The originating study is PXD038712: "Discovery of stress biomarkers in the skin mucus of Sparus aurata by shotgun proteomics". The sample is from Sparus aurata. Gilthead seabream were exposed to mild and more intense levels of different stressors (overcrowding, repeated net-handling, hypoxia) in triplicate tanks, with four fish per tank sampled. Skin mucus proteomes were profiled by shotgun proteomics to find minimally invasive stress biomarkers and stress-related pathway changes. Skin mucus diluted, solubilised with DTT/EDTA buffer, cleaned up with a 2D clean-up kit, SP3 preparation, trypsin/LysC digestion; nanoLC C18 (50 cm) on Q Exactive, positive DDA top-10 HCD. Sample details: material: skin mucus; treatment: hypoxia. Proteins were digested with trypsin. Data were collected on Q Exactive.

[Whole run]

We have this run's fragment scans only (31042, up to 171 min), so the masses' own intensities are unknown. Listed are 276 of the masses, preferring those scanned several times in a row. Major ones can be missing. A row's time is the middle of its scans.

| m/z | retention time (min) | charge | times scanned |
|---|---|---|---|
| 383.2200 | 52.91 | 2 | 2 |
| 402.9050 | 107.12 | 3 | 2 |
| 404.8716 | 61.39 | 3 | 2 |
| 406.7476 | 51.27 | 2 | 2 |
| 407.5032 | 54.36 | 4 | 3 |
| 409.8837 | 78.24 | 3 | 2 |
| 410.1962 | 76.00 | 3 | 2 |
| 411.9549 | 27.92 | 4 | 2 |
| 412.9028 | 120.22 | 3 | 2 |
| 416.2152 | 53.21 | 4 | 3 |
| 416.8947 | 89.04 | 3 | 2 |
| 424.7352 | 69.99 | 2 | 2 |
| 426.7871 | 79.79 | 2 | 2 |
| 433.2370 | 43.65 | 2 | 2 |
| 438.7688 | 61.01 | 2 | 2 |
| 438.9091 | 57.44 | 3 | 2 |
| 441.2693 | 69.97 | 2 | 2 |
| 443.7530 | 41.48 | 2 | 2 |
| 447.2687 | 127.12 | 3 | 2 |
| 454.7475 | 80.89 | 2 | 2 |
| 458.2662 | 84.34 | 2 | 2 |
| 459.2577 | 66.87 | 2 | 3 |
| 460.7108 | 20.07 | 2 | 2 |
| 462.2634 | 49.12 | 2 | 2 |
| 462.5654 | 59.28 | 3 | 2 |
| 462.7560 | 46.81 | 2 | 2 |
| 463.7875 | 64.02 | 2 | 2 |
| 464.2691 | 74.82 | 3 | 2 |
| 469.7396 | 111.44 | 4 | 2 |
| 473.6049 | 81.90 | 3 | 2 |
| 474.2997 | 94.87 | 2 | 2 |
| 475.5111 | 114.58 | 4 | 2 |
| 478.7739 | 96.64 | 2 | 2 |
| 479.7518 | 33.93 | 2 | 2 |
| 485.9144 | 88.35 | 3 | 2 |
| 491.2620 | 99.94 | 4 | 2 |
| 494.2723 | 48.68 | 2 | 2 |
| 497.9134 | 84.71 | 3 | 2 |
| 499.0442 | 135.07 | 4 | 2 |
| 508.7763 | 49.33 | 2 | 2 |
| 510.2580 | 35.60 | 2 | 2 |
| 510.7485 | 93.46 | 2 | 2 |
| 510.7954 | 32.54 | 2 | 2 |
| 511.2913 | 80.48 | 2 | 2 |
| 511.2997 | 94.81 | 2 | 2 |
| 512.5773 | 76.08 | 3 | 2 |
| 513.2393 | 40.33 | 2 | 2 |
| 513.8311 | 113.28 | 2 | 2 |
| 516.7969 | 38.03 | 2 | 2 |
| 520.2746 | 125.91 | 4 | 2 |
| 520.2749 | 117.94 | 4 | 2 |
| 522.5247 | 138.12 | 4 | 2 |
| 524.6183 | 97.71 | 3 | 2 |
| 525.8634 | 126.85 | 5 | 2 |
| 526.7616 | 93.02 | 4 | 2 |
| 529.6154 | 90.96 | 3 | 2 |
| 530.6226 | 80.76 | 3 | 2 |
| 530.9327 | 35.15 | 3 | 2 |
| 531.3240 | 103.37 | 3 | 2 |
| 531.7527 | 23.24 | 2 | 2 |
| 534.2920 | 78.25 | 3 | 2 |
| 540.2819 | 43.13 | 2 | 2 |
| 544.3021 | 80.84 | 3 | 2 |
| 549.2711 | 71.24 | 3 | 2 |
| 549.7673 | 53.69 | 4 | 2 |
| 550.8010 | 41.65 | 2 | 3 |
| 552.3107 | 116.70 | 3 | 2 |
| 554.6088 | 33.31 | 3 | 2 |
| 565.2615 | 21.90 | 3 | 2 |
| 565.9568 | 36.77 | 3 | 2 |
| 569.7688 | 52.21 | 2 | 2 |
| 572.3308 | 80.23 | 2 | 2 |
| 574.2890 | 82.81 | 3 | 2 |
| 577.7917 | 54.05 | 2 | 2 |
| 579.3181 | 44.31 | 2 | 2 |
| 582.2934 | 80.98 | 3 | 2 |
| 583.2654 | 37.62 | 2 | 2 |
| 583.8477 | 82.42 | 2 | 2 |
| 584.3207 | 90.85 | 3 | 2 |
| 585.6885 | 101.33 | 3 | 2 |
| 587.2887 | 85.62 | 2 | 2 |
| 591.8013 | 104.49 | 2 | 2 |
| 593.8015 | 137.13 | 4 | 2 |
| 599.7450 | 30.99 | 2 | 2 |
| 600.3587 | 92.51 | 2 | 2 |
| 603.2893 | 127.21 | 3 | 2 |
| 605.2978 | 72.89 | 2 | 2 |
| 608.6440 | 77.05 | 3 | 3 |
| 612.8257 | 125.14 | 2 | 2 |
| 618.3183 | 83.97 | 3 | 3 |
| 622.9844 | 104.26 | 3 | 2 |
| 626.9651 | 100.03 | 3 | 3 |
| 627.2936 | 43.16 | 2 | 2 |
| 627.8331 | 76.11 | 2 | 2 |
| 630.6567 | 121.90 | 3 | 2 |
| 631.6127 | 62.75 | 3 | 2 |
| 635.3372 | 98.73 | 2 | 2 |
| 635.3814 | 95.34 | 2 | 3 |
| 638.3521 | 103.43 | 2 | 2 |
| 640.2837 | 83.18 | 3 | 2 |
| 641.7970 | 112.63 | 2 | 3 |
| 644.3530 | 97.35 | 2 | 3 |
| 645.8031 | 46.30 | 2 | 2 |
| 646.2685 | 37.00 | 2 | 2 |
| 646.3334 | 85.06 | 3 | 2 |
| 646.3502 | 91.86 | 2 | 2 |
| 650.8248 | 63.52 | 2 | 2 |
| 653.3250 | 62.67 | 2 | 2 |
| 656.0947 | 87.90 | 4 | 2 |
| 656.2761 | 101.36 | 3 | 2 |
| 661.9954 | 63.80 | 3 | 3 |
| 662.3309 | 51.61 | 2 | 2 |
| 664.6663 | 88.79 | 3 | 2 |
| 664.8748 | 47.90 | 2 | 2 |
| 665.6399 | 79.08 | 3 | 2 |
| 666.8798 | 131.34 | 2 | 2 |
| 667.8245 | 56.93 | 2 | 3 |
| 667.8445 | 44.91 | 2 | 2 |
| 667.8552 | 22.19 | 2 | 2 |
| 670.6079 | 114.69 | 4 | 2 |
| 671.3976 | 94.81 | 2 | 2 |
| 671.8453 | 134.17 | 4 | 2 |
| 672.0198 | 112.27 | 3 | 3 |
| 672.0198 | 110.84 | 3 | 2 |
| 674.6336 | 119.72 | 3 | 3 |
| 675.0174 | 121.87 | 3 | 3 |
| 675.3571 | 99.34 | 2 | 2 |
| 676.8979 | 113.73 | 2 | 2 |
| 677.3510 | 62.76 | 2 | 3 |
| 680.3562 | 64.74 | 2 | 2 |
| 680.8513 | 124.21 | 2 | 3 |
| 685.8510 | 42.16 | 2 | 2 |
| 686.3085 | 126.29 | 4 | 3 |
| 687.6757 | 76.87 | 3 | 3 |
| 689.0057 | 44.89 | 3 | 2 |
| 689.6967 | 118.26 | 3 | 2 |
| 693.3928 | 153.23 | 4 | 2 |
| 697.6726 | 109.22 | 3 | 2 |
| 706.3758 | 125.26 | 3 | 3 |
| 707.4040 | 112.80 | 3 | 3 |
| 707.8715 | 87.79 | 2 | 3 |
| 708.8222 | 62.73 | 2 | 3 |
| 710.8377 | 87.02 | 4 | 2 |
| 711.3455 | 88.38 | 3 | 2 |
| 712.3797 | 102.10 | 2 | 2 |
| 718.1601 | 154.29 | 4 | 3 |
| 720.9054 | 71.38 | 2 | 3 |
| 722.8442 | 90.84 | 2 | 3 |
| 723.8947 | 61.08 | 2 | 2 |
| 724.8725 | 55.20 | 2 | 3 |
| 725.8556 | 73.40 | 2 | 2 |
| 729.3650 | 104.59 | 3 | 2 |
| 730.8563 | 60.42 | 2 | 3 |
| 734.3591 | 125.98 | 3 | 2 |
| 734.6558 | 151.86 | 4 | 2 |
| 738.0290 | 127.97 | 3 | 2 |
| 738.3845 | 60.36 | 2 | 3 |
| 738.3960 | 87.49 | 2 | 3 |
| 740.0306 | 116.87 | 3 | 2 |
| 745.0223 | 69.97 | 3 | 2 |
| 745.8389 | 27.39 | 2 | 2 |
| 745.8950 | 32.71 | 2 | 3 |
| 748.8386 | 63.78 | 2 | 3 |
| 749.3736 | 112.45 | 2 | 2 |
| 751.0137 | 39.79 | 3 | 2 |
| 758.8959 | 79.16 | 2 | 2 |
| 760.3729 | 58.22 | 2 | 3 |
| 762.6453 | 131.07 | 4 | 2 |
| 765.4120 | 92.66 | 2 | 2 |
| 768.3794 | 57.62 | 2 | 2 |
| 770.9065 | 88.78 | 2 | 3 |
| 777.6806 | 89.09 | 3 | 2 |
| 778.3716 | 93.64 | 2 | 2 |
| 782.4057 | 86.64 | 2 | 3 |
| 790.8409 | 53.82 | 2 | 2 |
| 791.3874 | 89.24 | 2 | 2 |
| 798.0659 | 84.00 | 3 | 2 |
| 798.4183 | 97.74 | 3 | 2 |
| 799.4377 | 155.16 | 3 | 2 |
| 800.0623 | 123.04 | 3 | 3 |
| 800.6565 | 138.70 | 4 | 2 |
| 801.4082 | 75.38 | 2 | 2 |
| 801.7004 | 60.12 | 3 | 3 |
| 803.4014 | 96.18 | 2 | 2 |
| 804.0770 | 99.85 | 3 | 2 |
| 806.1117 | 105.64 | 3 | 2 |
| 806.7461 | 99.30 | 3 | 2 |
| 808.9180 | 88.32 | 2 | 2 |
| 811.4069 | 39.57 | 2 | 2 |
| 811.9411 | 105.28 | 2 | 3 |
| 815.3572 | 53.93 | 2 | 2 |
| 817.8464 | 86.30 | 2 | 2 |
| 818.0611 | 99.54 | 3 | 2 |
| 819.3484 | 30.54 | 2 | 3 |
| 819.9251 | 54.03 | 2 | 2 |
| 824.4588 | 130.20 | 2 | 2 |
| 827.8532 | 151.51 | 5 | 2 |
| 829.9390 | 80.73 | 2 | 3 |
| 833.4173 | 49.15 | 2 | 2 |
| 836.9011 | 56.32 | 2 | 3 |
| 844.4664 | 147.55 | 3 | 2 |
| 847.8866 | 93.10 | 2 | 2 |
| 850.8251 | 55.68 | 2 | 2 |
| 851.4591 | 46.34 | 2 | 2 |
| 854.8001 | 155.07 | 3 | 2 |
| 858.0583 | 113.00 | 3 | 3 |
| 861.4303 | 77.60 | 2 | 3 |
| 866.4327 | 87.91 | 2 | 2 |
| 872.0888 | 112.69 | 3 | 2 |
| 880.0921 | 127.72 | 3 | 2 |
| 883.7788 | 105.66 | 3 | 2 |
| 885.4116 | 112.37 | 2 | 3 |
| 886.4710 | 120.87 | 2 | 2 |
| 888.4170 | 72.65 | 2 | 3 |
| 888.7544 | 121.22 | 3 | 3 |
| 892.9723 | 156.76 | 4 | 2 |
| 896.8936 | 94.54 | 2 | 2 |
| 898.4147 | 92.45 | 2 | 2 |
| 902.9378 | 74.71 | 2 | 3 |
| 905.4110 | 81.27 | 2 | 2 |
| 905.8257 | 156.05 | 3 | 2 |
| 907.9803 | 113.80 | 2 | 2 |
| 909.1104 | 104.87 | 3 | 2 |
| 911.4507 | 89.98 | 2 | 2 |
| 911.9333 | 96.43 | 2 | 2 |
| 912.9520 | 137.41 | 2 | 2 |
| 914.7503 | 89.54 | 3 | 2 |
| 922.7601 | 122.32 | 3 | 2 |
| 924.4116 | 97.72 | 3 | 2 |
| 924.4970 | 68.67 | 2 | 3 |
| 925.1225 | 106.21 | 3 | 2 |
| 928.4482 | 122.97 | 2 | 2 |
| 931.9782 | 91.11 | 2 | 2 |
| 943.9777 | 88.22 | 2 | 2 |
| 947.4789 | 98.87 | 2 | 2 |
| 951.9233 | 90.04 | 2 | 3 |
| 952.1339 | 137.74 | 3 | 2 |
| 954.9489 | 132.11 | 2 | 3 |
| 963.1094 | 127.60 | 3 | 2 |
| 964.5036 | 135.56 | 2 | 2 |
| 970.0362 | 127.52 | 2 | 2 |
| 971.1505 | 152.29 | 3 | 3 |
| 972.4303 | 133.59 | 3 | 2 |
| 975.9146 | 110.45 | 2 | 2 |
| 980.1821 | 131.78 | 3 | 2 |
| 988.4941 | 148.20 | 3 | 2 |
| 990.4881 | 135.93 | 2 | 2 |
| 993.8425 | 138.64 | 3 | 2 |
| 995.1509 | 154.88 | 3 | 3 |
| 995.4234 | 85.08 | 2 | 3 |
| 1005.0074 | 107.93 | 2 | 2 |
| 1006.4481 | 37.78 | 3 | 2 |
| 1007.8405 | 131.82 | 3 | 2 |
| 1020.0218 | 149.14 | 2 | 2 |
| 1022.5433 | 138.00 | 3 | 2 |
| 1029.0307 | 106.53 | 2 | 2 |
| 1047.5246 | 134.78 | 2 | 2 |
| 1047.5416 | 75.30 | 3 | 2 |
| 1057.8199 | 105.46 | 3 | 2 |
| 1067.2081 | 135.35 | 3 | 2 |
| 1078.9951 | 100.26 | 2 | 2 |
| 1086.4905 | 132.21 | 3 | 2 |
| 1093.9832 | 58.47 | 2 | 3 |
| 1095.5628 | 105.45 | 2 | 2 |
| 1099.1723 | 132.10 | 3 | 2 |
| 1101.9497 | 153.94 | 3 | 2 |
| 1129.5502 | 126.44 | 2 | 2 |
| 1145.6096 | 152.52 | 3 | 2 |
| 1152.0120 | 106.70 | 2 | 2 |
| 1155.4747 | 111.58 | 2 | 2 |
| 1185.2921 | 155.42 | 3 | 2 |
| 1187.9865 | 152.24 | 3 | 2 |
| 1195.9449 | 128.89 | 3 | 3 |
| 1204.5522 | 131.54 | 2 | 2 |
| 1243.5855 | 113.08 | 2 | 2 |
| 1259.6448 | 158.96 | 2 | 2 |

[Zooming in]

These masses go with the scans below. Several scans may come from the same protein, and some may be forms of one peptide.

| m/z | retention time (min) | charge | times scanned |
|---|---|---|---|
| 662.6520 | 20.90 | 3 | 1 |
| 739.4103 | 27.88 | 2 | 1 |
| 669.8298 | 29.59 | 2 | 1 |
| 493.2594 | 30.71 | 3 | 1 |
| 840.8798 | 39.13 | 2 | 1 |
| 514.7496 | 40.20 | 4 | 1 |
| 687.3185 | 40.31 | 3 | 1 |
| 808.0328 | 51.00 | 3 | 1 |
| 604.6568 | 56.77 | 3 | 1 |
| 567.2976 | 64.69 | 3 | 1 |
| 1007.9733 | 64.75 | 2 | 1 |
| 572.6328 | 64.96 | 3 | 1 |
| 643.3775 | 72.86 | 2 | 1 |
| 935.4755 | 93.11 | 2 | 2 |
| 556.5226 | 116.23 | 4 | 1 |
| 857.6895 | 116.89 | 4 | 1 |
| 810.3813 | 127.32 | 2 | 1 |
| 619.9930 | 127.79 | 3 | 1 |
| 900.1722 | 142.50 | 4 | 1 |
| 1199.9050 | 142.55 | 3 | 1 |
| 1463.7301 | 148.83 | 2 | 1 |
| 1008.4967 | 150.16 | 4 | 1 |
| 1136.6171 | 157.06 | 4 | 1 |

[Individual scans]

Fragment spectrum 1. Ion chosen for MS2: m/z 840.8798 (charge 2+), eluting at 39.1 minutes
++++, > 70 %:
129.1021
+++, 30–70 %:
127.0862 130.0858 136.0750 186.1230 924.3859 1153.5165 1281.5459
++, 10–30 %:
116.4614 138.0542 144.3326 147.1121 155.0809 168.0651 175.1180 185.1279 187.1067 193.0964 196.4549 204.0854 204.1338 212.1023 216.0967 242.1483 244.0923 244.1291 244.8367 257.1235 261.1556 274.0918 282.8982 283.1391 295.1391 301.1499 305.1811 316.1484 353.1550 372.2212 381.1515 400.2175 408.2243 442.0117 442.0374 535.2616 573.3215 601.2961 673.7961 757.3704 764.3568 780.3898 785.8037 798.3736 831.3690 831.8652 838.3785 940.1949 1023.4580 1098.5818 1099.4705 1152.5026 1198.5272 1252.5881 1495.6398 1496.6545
Matched peaks:
129.10  y1-H2O
130.09  y1-NH3
147.11  y1
186.12  b2
187.11  y2-NH3
204.13  y2
283.14  b3-H2O
301.15  b3
305.18  y3
372.22  a4
400.22  b4
757.37  b7
924.39  y8
1023.46  y9
1152.50  y10
1281.55  y11
1495.64  y13
1496.65  y13 isotope
Call: GKDVEEVGC[+57.0215]C[+57.0215]LETGK
Confidence: 99%
Source protein: GDP-mannose 4,6 dehydratase (GMDS, A0A671VVN5)

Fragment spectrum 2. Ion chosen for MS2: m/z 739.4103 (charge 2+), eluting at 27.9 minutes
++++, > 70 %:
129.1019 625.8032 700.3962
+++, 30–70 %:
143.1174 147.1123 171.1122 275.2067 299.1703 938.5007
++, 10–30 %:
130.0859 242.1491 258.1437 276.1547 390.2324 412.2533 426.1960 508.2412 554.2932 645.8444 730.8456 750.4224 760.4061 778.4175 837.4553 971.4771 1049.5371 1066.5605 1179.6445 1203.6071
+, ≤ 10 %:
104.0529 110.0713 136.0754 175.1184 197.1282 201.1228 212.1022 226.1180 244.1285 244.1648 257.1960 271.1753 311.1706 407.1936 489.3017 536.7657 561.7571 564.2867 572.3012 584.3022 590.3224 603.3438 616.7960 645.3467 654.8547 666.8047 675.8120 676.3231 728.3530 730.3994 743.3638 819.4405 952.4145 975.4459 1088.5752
Matched peaks:
110.07  imm H
129.10  y1-H2O
130.09  y1-NH3
143.12  a2
147.11  y1
171.11  b2
212.10  int PN
242.15  int LQ
244.13  int DK
257.20  y2-H2O
271.18  a3
275.21  y2
299.17  b3
311.17  int PNV
390.23  y3
412.25  b4
426.20  int PNVD
489.30  y4
554.29  int PNVDK
590.32  y10++
603.34  y5
645.35  y11-H2O++
645.84  y11-NH3++
700.40  y6
730.40  parent-H2O++
750.42  a7
760.41  b7-H2O
778.42  b7
819.44  y7-H2O
837.46  y7
938.50  y8
1049.54  y9-NH3
1066.56  y9
1088.58  b10
1179.64  y10
1203.61  b11
Call: GLQLQTHPNVDKK
Confidence: 99%
Source protein: Coatomer subunit delta (ARCN1, A0A671UKN7)
Probably mixed in: LDLRDDKDTMEK/2 at m/z 739.86, with y2 276.15, y3 407.19, y4 508.24, b6 728.35, b8 971.48

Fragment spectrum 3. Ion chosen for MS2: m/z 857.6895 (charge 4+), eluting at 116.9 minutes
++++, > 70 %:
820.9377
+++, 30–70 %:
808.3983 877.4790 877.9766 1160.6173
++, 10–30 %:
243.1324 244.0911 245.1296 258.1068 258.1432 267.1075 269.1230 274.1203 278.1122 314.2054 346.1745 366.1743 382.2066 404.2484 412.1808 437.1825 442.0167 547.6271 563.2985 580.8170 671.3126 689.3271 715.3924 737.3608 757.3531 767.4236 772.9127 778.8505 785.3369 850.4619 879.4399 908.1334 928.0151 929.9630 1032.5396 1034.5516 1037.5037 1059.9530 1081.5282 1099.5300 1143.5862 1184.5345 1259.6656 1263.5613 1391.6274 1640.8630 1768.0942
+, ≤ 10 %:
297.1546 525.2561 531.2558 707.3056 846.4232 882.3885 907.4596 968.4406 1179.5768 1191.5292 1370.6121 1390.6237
Matched peaks: no assignments
Call: no confident match

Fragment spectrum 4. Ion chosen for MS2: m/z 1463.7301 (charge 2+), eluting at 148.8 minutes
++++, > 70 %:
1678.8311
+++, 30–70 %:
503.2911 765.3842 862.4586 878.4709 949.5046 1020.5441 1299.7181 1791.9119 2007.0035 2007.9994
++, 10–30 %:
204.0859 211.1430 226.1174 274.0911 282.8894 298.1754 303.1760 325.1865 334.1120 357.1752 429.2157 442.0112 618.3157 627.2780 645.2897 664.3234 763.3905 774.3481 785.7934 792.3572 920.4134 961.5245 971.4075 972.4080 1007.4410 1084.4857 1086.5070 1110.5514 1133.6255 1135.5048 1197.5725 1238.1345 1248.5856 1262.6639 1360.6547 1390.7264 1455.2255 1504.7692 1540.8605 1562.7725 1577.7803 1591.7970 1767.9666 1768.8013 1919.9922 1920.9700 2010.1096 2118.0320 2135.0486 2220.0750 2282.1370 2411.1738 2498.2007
Matched peaks:
211.14  int PL
298.18  b3
303.18  y2
429.22  b4
503.29  y4
618.32  y5
627.28  b6-H2O
645.29  b6
765.38  y6
774.35  b7-H2O
792.36  b7
878.47  y7
920.41  b8
949.50  y8
1007.44  b9
1020.54  y9
1133.63  y10
1135.50  b10
1197.57  y21-NH3++
1248.59  b11
1262.66  y11
1390.73  y12
1504.77  y13
1591.80  y14
1678.83  y15
1791.91  y16
2007.00  y18
2008.00  y18 isotope
2118.03  y19-NH3
2135.05  y19
2282.14  y20
2411.17  y21
2498.20  y22
Call: SPLMSEFQSQISSNQELAAIFDSIQR
Confidence: 90%
Source protein: Cullin-associated and neddylation-dissociated 1 (CAND1, A0A671W972)

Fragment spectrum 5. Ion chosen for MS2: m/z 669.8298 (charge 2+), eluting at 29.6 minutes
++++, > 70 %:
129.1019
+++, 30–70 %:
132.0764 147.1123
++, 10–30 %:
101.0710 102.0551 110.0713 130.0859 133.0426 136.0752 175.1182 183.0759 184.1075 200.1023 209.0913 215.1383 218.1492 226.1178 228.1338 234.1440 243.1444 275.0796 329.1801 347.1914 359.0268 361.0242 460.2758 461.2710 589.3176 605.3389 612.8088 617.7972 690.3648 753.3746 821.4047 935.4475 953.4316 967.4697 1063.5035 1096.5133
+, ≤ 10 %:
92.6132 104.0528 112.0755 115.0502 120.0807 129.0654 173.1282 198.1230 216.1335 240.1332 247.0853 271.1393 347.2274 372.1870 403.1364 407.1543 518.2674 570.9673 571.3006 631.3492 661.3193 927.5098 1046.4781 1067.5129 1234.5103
Matched peaks:
102.06  imm E
129.10  y1-H2O
130.09  y1-NH3
136.08  imm Y
147.11  y1
216.13  y2-H2O
226.12  b2-NH3
234.14  y2
243.14  b2
347.23  y3
372.19  b3
407.15  int YEN
461.27  y4
612.81  y10++
661.32  parent-NH3++
753.37  y6
967.47  y8
1096.51  y9
Call: NKEDVYENLSK
Confidence: 99%
Source protein: protein-tyrosine-phosphatase (PTPN6, A0A671WLW3)
Probably mixed in: NC[+57.0215]QNMTEIEAK/2 at m/z 669.29, with y2 218.15, b2 275.08, y3 347.19, b3 403.14, y4 460.28, y5 589.32, y6 690.36, y7 821.40, y8 935.45, y9 1063.50

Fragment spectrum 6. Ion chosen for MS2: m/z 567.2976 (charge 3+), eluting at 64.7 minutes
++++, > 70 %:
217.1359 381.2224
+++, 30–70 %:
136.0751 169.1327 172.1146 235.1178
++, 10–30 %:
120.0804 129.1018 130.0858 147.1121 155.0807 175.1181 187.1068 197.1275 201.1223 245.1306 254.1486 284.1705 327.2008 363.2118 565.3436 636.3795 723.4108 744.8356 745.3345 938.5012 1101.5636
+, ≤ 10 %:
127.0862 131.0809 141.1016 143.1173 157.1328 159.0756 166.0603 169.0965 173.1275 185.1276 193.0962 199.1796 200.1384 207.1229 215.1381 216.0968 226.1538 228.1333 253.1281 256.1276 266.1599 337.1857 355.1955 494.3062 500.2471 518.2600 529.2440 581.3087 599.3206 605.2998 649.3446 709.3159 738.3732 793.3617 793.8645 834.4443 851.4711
Matched peaks:
127.09  int GP-CO
129.10  y1-H2O
130.09  y1-NH3
131.08  int TG-CO
136.08  imm Y
147.11  y1
155.08  int GP
157.13  int AL-CO
159.08  int TG
169.13  int PV-CO
185.13  int AL
197.13  int PV
207.12  int PH-CO
215.14  int LT
216.10  int SQ
217.14  a2
235.12  int PH
245.13  b2
254.15  int GPV
256.13  int TGP
266.16  y2-H2O
284.17  y2
355.20  int TGPV
363.21  y3-H2O
381.22  y3
494.31  y4
500.25  b5
565.34  y5
581.31  b6-H2O
599.32  b6
636.38  y6
649.34  y12++
723.41  y7
834.44  y8-NH3
851.47  y8
938.50  y9
1101.56  y10
Call: MLTGPVYSQSAALPHK
Confidence: 99%
Source protein: Cullin-associated and neddylation-dissociated 1 (CAND1, A0A671W972)

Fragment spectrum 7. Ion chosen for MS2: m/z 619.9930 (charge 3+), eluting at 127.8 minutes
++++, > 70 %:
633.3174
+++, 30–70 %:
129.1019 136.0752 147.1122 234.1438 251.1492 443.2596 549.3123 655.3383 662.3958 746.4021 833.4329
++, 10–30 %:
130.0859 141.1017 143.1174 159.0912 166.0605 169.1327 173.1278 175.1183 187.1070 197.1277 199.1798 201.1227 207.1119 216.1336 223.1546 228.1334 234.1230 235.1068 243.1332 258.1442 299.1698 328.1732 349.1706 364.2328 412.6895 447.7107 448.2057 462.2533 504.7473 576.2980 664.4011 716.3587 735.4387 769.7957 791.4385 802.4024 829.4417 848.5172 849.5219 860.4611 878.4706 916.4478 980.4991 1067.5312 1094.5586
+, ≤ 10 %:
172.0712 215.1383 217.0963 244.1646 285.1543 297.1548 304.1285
Matched peaks:
129.10  y1-H2O
130.09  y1-NH3
147.11  y1
172.07  int GN
173.13  int SL-CO
201.12  int SL
207.11  int SF-CO
215.14  int LE-CO
216.13  y2-H2O
217.10  int SF-H2O
223.15  a2
228.13  int NL
234.14  y2
235.11  int SF
243.13  int LE
251.15  b2
258.14  int SLG
285.15  int LGN
299.17  int LGQ
349.17  y3
364.23  b3
462.25  y4
549.31  b5
576.30  y5
633.32  y6
655.34  y12++
662.40  b6
746.40  y7
791.44  b7
833.43  y8
860.46  b8-H2O
878.47  b8
980.50  y9
1067.53  y10
1094.56  b10-H2O
Call: IHLGQLESFSLGNLDSK
Confidence: 99%
Source protein: GDP-mannose 4,6 dehydratase (GMDS, A0A671VVN5)

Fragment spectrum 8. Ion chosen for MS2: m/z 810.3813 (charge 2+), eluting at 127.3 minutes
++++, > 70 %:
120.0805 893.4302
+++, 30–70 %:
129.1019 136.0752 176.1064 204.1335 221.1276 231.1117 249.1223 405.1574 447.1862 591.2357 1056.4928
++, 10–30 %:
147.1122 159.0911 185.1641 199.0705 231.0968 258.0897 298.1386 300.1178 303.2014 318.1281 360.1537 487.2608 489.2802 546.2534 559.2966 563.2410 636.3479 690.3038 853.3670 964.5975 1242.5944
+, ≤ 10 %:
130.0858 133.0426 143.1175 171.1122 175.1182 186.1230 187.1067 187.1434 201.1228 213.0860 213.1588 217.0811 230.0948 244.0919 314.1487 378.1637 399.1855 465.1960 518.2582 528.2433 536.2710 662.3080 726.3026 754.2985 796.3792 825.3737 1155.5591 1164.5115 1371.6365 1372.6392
Matched peaks: no assignments
Call: not identified

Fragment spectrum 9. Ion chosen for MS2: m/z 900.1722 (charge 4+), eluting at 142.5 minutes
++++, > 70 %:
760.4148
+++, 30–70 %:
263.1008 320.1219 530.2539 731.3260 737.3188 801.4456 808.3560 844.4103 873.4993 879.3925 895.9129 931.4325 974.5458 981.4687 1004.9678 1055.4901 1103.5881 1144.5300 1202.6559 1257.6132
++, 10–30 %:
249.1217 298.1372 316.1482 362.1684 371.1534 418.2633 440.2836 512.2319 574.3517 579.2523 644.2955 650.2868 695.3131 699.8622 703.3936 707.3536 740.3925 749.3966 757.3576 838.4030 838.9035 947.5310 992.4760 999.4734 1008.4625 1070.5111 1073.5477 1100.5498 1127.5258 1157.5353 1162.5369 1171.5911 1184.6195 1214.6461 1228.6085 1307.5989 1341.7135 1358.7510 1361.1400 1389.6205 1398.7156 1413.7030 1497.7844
Matched peaks:
263.10  b2
298.14  int PEA
316.15  int DVT
320.12  b3
512.23  int PEAVD
530.25  y5
644.30  y6
695.31  b14++
707.35  y13++
731.33  y7
838.40  y15++
838.90  y15++ isotope
844.41  y8
895.91  y16++
931.43  y17++
981.47  y9
1004.97  y18++
1055.49  y19++
1144.53  y10
1162.54  y21++
1257.61  y11
1389.62  b14
1413.70  y13
Call: FDGASNGTKPEAVDVTFADFDGVLYHISNPNGDK
Confidence: 99%
Source protein: Arp2/3 complex 34 kDa subunit (ARPC2, A0A671WW86)

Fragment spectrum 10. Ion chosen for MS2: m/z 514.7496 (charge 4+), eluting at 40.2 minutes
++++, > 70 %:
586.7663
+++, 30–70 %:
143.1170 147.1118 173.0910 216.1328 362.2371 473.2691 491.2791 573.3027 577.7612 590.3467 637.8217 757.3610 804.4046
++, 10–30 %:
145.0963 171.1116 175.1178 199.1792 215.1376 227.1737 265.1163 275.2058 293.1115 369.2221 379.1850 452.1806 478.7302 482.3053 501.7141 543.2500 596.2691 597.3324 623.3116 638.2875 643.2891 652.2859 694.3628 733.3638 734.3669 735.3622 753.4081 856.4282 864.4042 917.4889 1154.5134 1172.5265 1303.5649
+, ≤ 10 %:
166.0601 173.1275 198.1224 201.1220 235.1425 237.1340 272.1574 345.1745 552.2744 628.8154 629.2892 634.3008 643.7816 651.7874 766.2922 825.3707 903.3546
Matched peaks:
143.12  a2
147.11  y1
171.11  b2
198.12  int SK-H2O
216.13  int SK
237.13  int VH
275.21  y2
345.17  int ESK
362.24  y3
473.27  y4-H2O
478.73  b8++
491.28  y4
543.25  b9++
577.76  b10-H2O++
586.77  b10++
590.35  y5
596.27  y14+++
629.29  y15+++
652.29  b11++
753.41  y6
825.37  y13++
1154.51  b10-H2O
1172.53  b10
1303.56  b11
Call: AVVHYRDDESMYVESKK
Confidence: 99%
Source protein: Arp2/3 complex 34 kDa subunit (ARPC2, A0A671WW86)

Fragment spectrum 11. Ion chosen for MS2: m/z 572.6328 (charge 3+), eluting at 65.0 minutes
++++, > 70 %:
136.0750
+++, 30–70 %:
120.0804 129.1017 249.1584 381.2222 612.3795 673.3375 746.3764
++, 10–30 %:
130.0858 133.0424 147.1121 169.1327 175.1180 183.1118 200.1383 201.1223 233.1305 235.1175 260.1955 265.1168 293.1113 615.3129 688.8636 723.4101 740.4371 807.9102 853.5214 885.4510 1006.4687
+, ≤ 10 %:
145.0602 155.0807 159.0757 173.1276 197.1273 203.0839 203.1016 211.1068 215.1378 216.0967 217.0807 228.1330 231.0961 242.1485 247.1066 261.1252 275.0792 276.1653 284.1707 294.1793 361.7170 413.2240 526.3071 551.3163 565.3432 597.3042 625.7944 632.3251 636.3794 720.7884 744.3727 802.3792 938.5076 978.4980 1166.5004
Relative to scan 6, this peptide measures about 16.01 Da heavier. Recurring here: that scan's y1, y2, y3, y5, y6, y7 and y9. Shifted by that mass: scan 6's b6 to 615.31.
Matched peaks:
129.10  y1-H2O
130.09  y1-NH3
136.08  imm Y
147.11  y1
197.13  b2-CH4SO
233.13  a2
261.13  b2
284.17  y2
381.22  y3
551.32  b6-CH4SO
565.34  y5
597.30  b6-H2O
615.31  b6
636.38  y6
723.41  y7
938.51  y9
Call: M[+15.9949]LTGPVYSQSAALPHK
Confidence: 99%
Source protein: Cullin-associated and neddylation-dissociated 1 (CAND1, A0A671W972)
Probably mixed in: YIGGC[+57.0215]C[+57.0215]GFEPYHTR/3 at m/z 572.91, with y1 175.12, y2 276.17, y3 413.22, y5 673.34, y6 802.38, y8 1006.47, y9 1166.50

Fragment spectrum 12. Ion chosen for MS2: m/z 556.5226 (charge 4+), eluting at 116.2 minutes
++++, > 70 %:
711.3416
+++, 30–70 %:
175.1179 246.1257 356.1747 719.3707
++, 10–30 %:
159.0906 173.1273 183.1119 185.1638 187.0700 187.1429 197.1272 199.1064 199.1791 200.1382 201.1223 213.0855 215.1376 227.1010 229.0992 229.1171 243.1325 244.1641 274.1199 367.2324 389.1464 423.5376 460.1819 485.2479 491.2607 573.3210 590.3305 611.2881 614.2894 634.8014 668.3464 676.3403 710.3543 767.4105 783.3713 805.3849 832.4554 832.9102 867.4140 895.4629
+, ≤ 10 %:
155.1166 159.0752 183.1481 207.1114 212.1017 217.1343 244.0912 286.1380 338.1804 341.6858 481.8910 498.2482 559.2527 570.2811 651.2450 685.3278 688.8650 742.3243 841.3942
Matched peaks:
159.08  int DA-CO
175.12  y1
187.07  int DA
199.11  int PE-CO
201.12  int LD-CO
227.10  int PE
229.12  int LD
246.13  a2
274.12  b2
286.14  int DAV
338.18  y2
356.17  y5++
389.15  b3
423.54  b11+++
460.18  b4
485.25  y3
559.25  b5
570.28  b10++
611.29  y9++
614.29  y4
634.80  b11++
711.34  y5
783.37  y12++
805.38  b14++
832.91  y13++
Call: C[+57.0215]LDAVVSTRHEMLPEFYR
Confidence: 99%
Source protein: Cullin-associated and neddylation-dissociated 1 (CAND1, A0A671W972)

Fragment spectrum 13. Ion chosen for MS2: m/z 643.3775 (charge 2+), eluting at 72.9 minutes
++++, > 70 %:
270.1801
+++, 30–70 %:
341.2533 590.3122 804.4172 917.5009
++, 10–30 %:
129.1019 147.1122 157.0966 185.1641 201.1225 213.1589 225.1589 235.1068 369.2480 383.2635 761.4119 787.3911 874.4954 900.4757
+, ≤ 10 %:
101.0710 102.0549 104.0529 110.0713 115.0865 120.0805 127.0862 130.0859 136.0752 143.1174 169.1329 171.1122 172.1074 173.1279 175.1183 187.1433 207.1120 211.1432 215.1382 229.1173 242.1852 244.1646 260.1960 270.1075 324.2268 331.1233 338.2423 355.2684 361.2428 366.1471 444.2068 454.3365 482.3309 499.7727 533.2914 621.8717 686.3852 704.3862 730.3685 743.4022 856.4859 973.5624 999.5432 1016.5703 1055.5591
Matched peaks:
102.05  imm E
143.12  a2
171.11  b2
175.12  y1
242.19  a3
270.18  b3
341.25  a4
369.25  b4
900.48  y9-NH3
917.50  y9
999.54  y10-NH3
1016.57  y10
Call: VAVVEVAGATLTR
Confidence: 25%
Competing matches: other [75%]
Source protein: Uncharacterized protein (A0A671XRJ0), if the peptide is right

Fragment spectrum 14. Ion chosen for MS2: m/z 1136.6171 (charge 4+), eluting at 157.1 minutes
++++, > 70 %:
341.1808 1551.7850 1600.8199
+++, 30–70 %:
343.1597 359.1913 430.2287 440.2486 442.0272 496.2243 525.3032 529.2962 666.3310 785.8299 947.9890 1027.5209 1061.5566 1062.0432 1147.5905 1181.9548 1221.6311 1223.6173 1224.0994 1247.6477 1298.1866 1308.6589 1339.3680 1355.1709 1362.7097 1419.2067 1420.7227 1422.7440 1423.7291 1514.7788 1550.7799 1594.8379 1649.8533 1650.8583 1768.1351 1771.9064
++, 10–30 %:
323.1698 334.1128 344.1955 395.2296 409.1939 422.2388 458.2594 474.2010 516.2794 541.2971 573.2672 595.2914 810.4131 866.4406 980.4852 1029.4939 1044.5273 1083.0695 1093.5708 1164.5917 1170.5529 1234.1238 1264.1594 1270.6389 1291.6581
Matched peaks: no assignments
Call: no confident match

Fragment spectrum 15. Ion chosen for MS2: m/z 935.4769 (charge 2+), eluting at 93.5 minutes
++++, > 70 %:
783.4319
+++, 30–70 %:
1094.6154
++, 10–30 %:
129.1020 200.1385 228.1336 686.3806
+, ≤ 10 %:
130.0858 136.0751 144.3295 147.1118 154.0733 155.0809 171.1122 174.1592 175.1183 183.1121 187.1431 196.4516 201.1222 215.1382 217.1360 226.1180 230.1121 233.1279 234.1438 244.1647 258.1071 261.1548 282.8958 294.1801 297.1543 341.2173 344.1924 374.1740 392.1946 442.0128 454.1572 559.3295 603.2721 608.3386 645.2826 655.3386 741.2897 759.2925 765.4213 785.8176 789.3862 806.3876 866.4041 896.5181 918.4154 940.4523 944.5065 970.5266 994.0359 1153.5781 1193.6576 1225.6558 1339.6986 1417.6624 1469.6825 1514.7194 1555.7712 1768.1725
Matched peaks:
129.10  y1-H2O
130.09  y1-NH3
147.11  y1
155.08  int PG
171.11  int GL
183.11  int LS-H2O
187.14  int TL-CO
200.14  a2
201.12  int LS
215.14  int TL
228.13  b2
234.14  y2
297.15  b3-H2O
645.28  b7
686.38  y8
759.29  b8-NH3
765.42  y9-H2O
783.43  y9
896.52  y10
1094.62  y12
1225.66  y13
1339.70  y15
1555.77  y17
Call: NLSTDGGMPTLPPGGGLASK
Confidence: 99%
Source protein: protein-serine/threonine phosphatase (PPM1B, A0A671XY65)

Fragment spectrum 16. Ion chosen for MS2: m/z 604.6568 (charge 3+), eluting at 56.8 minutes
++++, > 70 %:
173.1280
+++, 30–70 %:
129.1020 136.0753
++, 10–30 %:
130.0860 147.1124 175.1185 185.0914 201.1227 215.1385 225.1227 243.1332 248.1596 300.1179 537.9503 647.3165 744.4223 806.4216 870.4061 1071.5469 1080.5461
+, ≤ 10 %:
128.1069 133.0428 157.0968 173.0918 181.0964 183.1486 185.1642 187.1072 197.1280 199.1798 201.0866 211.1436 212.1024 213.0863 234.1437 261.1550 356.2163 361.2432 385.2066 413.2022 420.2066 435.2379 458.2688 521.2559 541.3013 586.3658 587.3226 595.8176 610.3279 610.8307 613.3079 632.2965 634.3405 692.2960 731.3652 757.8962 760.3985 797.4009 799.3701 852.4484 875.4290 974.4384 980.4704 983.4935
Matched peaks:
129.10  y1-H2O
130.09  y1-NH3
133.04  imm C(cam)
147.11  y1
173.13  a2
201.12  b2
300.12  int PSD
385.21  b4
413.20  int IPSD
435.24  y3
537.95  y14+++
647.32  y5
757.90  y13++
760.40  y6
806.42  y14++
875.43  y7
1071.55  y9
Call: SIPSDIKPVDLPDC[+57.0215]KK
Confidence: 99%
Source protein: Kallikrein-15-like (LOC115589334, A0A671VXU5)

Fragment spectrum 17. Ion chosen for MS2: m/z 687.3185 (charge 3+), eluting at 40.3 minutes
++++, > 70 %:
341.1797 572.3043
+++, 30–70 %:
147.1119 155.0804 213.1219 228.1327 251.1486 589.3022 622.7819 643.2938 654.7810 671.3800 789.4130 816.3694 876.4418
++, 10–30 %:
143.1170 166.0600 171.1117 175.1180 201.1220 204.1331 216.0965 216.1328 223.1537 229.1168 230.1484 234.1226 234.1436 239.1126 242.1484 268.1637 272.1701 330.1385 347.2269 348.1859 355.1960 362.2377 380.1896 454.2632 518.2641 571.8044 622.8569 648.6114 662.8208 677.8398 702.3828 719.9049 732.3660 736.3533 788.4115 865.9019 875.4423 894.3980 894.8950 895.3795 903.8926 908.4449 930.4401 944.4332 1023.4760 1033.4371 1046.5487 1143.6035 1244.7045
Matched peaks:
175.12  y1
272.17  y2
330.14  b3
643.29  y5
662.82  y11++
736.35  y12++
816.37  y13++
865.90  y14++
894.90  b15++
908.44  y7
1023.48  y8
Call: NSQVC[+57.0215]FSTLDHKPC[+57.0215]NPR
Confidence: 99%
Source protein: protein-serine/threonine phosphatase (PPM1B, A0A671XY65)

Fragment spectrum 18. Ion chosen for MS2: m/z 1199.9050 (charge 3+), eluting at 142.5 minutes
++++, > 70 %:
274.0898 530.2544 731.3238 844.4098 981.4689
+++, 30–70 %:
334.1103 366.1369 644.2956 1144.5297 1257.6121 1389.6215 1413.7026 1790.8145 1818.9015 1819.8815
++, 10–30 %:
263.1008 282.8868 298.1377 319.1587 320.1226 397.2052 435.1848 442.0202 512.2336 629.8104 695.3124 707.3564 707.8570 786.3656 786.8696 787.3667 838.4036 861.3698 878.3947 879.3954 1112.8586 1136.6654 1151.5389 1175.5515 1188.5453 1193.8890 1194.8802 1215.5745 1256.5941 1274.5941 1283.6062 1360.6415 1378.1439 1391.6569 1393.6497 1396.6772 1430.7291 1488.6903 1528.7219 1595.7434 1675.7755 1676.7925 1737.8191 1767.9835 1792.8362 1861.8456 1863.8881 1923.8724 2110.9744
The same neutral mass as scan 9, at another charge and at about the same time. The peaks in common include scan 9's y7, y8, y9, y10, y11, y13, y13++ and y15++.
Matched peaks:
263.10  b2
298.14  int PEA
319.16  y3
320.12  b3
397.21  int PEAV
435.18  int TFAD
512.23  int PEAVD
530.25  y5
644.30  y6
695.31  b14++
707.36  y13++
707.86  y13++ isotope
731.32  y7
786.37  b16-H2O++
786.87  b16-H2O++ isotope
787.37  b16-H2O++ 2nd isotope
838.40  y15++
844.41  y8
861.37  b9-NH3
878.39  b9
981.47  y9
1144.53  y10
1193.89  parent-H2O+++
1256.59  b13-H2O
1257.61  y11
1274.59  b13
1360.64  y25++
1389.62  b14
1396.68  y13-NH3
1413.70  y13
1488.69  b15
1528.72  y14
1595.74  y30-NH3++
1790.81  y16
1861.85  y17
Call: FDGASNGTKPEAVDVTFADFDGVLYHISNPNGDK
Confidence: 90%
Source protein: Arp2/3 complex 34 kDa subunit (ARPC2, A0A671WW86)

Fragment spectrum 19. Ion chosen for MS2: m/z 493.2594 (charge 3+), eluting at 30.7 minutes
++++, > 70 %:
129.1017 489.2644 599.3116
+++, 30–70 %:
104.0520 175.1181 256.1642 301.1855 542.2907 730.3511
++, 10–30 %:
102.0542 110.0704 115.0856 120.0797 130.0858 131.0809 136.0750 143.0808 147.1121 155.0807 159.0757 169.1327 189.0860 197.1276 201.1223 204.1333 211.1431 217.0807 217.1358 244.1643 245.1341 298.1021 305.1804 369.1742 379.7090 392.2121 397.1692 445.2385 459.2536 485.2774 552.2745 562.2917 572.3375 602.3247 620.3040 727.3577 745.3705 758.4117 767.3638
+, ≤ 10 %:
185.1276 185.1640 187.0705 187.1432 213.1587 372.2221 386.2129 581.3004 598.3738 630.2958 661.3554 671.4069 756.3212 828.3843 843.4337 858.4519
Matched peaks:
102.05  imm E
104.05  imm M
129.10  y1-H2O
130.09  y1-NH3
147.11  y1
204.13  y2
245.13  y5++
305.18  y3
392.21  y4
489.26  y5
620.30  y6
727.36  b7-H2O
745.37  b7
858.45  b8
Call: LKSEGETIMPSTGK
Confidence: 99%
Source protein: Coatomer subunit delta (ARCN1, A0A671UKN7)

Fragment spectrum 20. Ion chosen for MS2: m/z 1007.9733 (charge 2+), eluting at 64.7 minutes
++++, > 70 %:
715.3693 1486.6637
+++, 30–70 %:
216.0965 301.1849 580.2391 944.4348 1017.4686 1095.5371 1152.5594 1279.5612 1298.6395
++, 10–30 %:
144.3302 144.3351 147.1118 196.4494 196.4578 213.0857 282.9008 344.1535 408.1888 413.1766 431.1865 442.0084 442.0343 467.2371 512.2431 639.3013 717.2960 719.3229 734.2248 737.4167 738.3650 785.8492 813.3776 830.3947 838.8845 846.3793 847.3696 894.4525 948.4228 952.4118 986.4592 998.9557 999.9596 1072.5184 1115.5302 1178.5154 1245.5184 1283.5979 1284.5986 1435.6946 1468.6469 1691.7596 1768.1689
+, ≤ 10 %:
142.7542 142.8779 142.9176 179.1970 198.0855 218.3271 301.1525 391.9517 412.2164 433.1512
Matched peaks:
147.11  y1
408.19  y3
467.24  b3
580.24  y5
717.30  y6
998.96  parent-H2O++
1298.64  b10
1435.69  b11
Call: YFRPTEVEYLHGDC[+57.0215]TK
Confidence: 90%
Source protein: GDP-mannose 4,6 dehydratase (GMDS, A0A671VVN5)

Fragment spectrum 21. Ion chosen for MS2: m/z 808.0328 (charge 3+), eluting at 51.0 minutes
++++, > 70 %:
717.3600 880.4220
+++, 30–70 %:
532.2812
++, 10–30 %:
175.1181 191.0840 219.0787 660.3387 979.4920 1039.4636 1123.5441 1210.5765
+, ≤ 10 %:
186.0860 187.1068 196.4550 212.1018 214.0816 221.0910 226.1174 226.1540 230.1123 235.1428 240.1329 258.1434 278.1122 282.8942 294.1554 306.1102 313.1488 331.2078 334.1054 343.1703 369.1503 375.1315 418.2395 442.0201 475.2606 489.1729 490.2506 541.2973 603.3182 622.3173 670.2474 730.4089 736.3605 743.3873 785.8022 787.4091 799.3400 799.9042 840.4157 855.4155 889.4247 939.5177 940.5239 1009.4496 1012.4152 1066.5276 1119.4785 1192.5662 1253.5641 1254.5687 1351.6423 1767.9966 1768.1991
Matched peaks: no assignments
Call: unknown

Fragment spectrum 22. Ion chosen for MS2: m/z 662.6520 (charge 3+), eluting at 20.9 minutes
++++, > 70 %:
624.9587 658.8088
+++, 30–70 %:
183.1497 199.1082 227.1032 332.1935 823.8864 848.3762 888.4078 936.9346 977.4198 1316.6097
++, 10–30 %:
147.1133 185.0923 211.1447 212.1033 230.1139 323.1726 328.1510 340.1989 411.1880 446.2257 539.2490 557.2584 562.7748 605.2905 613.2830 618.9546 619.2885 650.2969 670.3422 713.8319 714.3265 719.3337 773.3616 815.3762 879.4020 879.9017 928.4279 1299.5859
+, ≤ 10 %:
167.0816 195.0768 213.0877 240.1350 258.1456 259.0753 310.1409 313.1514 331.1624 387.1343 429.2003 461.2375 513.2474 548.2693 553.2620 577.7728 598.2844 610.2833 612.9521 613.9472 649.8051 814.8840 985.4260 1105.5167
Matched peaks:
147.11  y1
183.15  a2
199.11  int PE-CO
211.14  b2
212.10  int PN
227.10  int PE
230.11  int TQ
258.15  y2-NH3
310.14  int PET-H2O
313.15  int TTQ-H2O
328.15  int PET
331.16  int TTQ
332.19  y3
340.20  int PNK
429.20  int PETT
461.24  y4
548.27  y5
553.26  y10++
557.26  int PETTQ
598.28  int PNKEE
605.29  y6
610.28  y11++
624.96  y17+++
649.81  y12-H2O++
650.30  y12-NH3++
658.81  y12++
670.34  b6
713.83  y13-H2O++
714.33  y13-NH3++
719.33  y7
773.36  y14++
814.88  y15-H2O++
815.38  y15-NH3++
823.89  y15++
848.38  y8
879.40  y16-H2O++
879.90  y16-NH3++
888.41  y16++
928.43  y17-NH3++
936.93  y17++
977.42  y9
1105.52  y10
1299.59  y12-NH3
1316.61  y12
Call: LPETTQPNKEENGSEGQK
Confidence: 99%
Source protein: Family with sequence similarity 83 member Hb (fam83hb, A0A671UF93)

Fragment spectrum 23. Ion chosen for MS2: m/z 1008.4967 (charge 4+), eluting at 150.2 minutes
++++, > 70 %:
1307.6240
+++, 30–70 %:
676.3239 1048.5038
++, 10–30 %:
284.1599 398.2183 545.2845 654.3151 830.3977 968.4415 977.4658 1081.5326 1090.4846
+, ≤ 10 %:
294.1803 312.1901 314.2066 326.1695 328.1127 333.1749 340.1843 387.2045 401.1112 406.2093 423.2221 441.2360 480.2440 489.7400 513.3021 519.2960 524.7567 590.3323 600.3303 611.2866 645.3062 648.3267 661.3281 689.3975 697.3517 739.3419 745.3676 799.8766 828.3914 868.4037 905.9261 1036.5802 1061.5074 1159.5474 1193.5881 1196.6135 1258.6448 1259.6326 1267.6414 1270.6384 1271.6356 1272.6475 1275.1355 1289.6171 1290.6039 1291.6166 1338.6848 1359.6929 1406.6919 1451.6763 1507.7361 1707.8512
Matched peaks: no assignments
Call: unidentified

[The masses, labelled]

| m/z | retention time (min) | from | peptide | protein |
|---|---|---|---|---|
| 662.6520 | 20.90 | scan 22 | LPETTQPNKEENGSEGQK | fam83hb |
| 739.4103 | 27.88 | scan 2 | GLQLQTHPNVDKK | ARCN1 |
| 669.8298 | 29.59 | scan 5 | NKEDVYENLSK | PTPN6 |
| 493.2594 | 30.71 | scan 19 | LKSEGETIMPSTGK | ARCN1 |
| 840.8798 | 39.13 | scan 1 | GKDVEEVGC[+57.0215]C[+57.0215]LETGK | GMDS |
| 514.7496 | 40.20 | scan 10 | AVVHYRDDESMYVESKK | ARPC2 |
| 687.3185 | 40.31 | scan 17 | NSQVC[+57.0215]FSTLDHKPC[+57.0215]NPR | PPM1B |
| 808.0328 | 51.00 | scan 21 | no label | - |
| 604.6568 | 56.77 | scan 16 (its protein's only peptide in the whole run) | SIPSDIKPVDLPDC[+57.0215]KK | Kallikrein-15-like (A0A671VXU5) (rests on one peptide) |
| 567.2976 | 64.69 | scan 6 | MLTGPVYSQSAALPHK | CAND1 |
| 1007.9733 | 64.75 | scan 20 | YFRPTEVEYLHGDC[+57.0215]TK | GMDS |
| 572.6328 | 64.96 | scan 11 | M[+15.9949]LTGPVYSQSAALPHK | CAND1 |
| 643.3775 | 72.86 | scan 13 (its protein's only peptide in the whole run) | VAVVEVAGATLTR (only a guess) | Uncharacterized protein (A0A671XRJ0), if the peptide is right (rests on one peptide) |
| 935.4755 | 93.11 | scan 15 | NLSTDGGMPTLPPGGGLASK | PPM1B |
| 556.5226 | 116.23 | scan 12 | C[+57.0215]LDAVVSTRHEMLPEFYR | CAND1 |
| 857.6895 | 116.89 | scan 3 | no label | - |
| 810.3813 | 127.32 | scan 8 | no label | - |
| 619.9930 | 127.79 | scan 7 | IHLGQLESFSLGNLDSK | GMDS |
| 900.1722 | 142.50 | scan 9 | FDGASNGTKPEAVDVTFADFDGVLYHISNPNGDK | ARPC2 |
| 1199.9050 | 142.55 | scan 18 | FDGASNGTKPEAVDVTFADFDGVLYHISNPNGDK | ARPC2 |
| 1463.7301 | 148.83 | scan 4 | SPLMSEFQSQISSNQELAAIFDSIQR | CAND1 |
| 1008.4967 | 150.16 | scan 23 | no label | - |
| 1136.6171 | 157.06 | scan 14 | no label | - |

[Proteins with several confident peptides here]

- Scans 1, 7 and 20: 3 peptides of GDP-mannose 4,6 dehydratase (GMDS, A0A671VVN5). These scans cover residues 228-244, 298-312 and 321-336 of its 370 residues.
- Scans 2 and 19: 2 peptides of Coatomer subunit delta (ARCN1, A0A671UKN7). These scans cover residues 254-267 and 335-347 of its 522 residues.
- Scans 4, 6, 11 and 12: 3 peptides of Cullin-associated and neddylation-dissociated 1 (CAND1, A0A671W972). These scans cover residues 368-385, 795-810 and 1208-1233 of its 1246 residues.
- Scans 9, 10 and 18: 2 peptides of Arp2/3 complex 34 kDa subunit (ARPC2, A0A671WW86). These scans cover residues 19-52 and 142-158 of its 299 residues.
- Scans 15 and 17: 2 peptides of protein-serine/threonine phosphatase (PPM1B, A0A671XY65). These scans cover residues 172-188 and 348-367 of its 399 residues.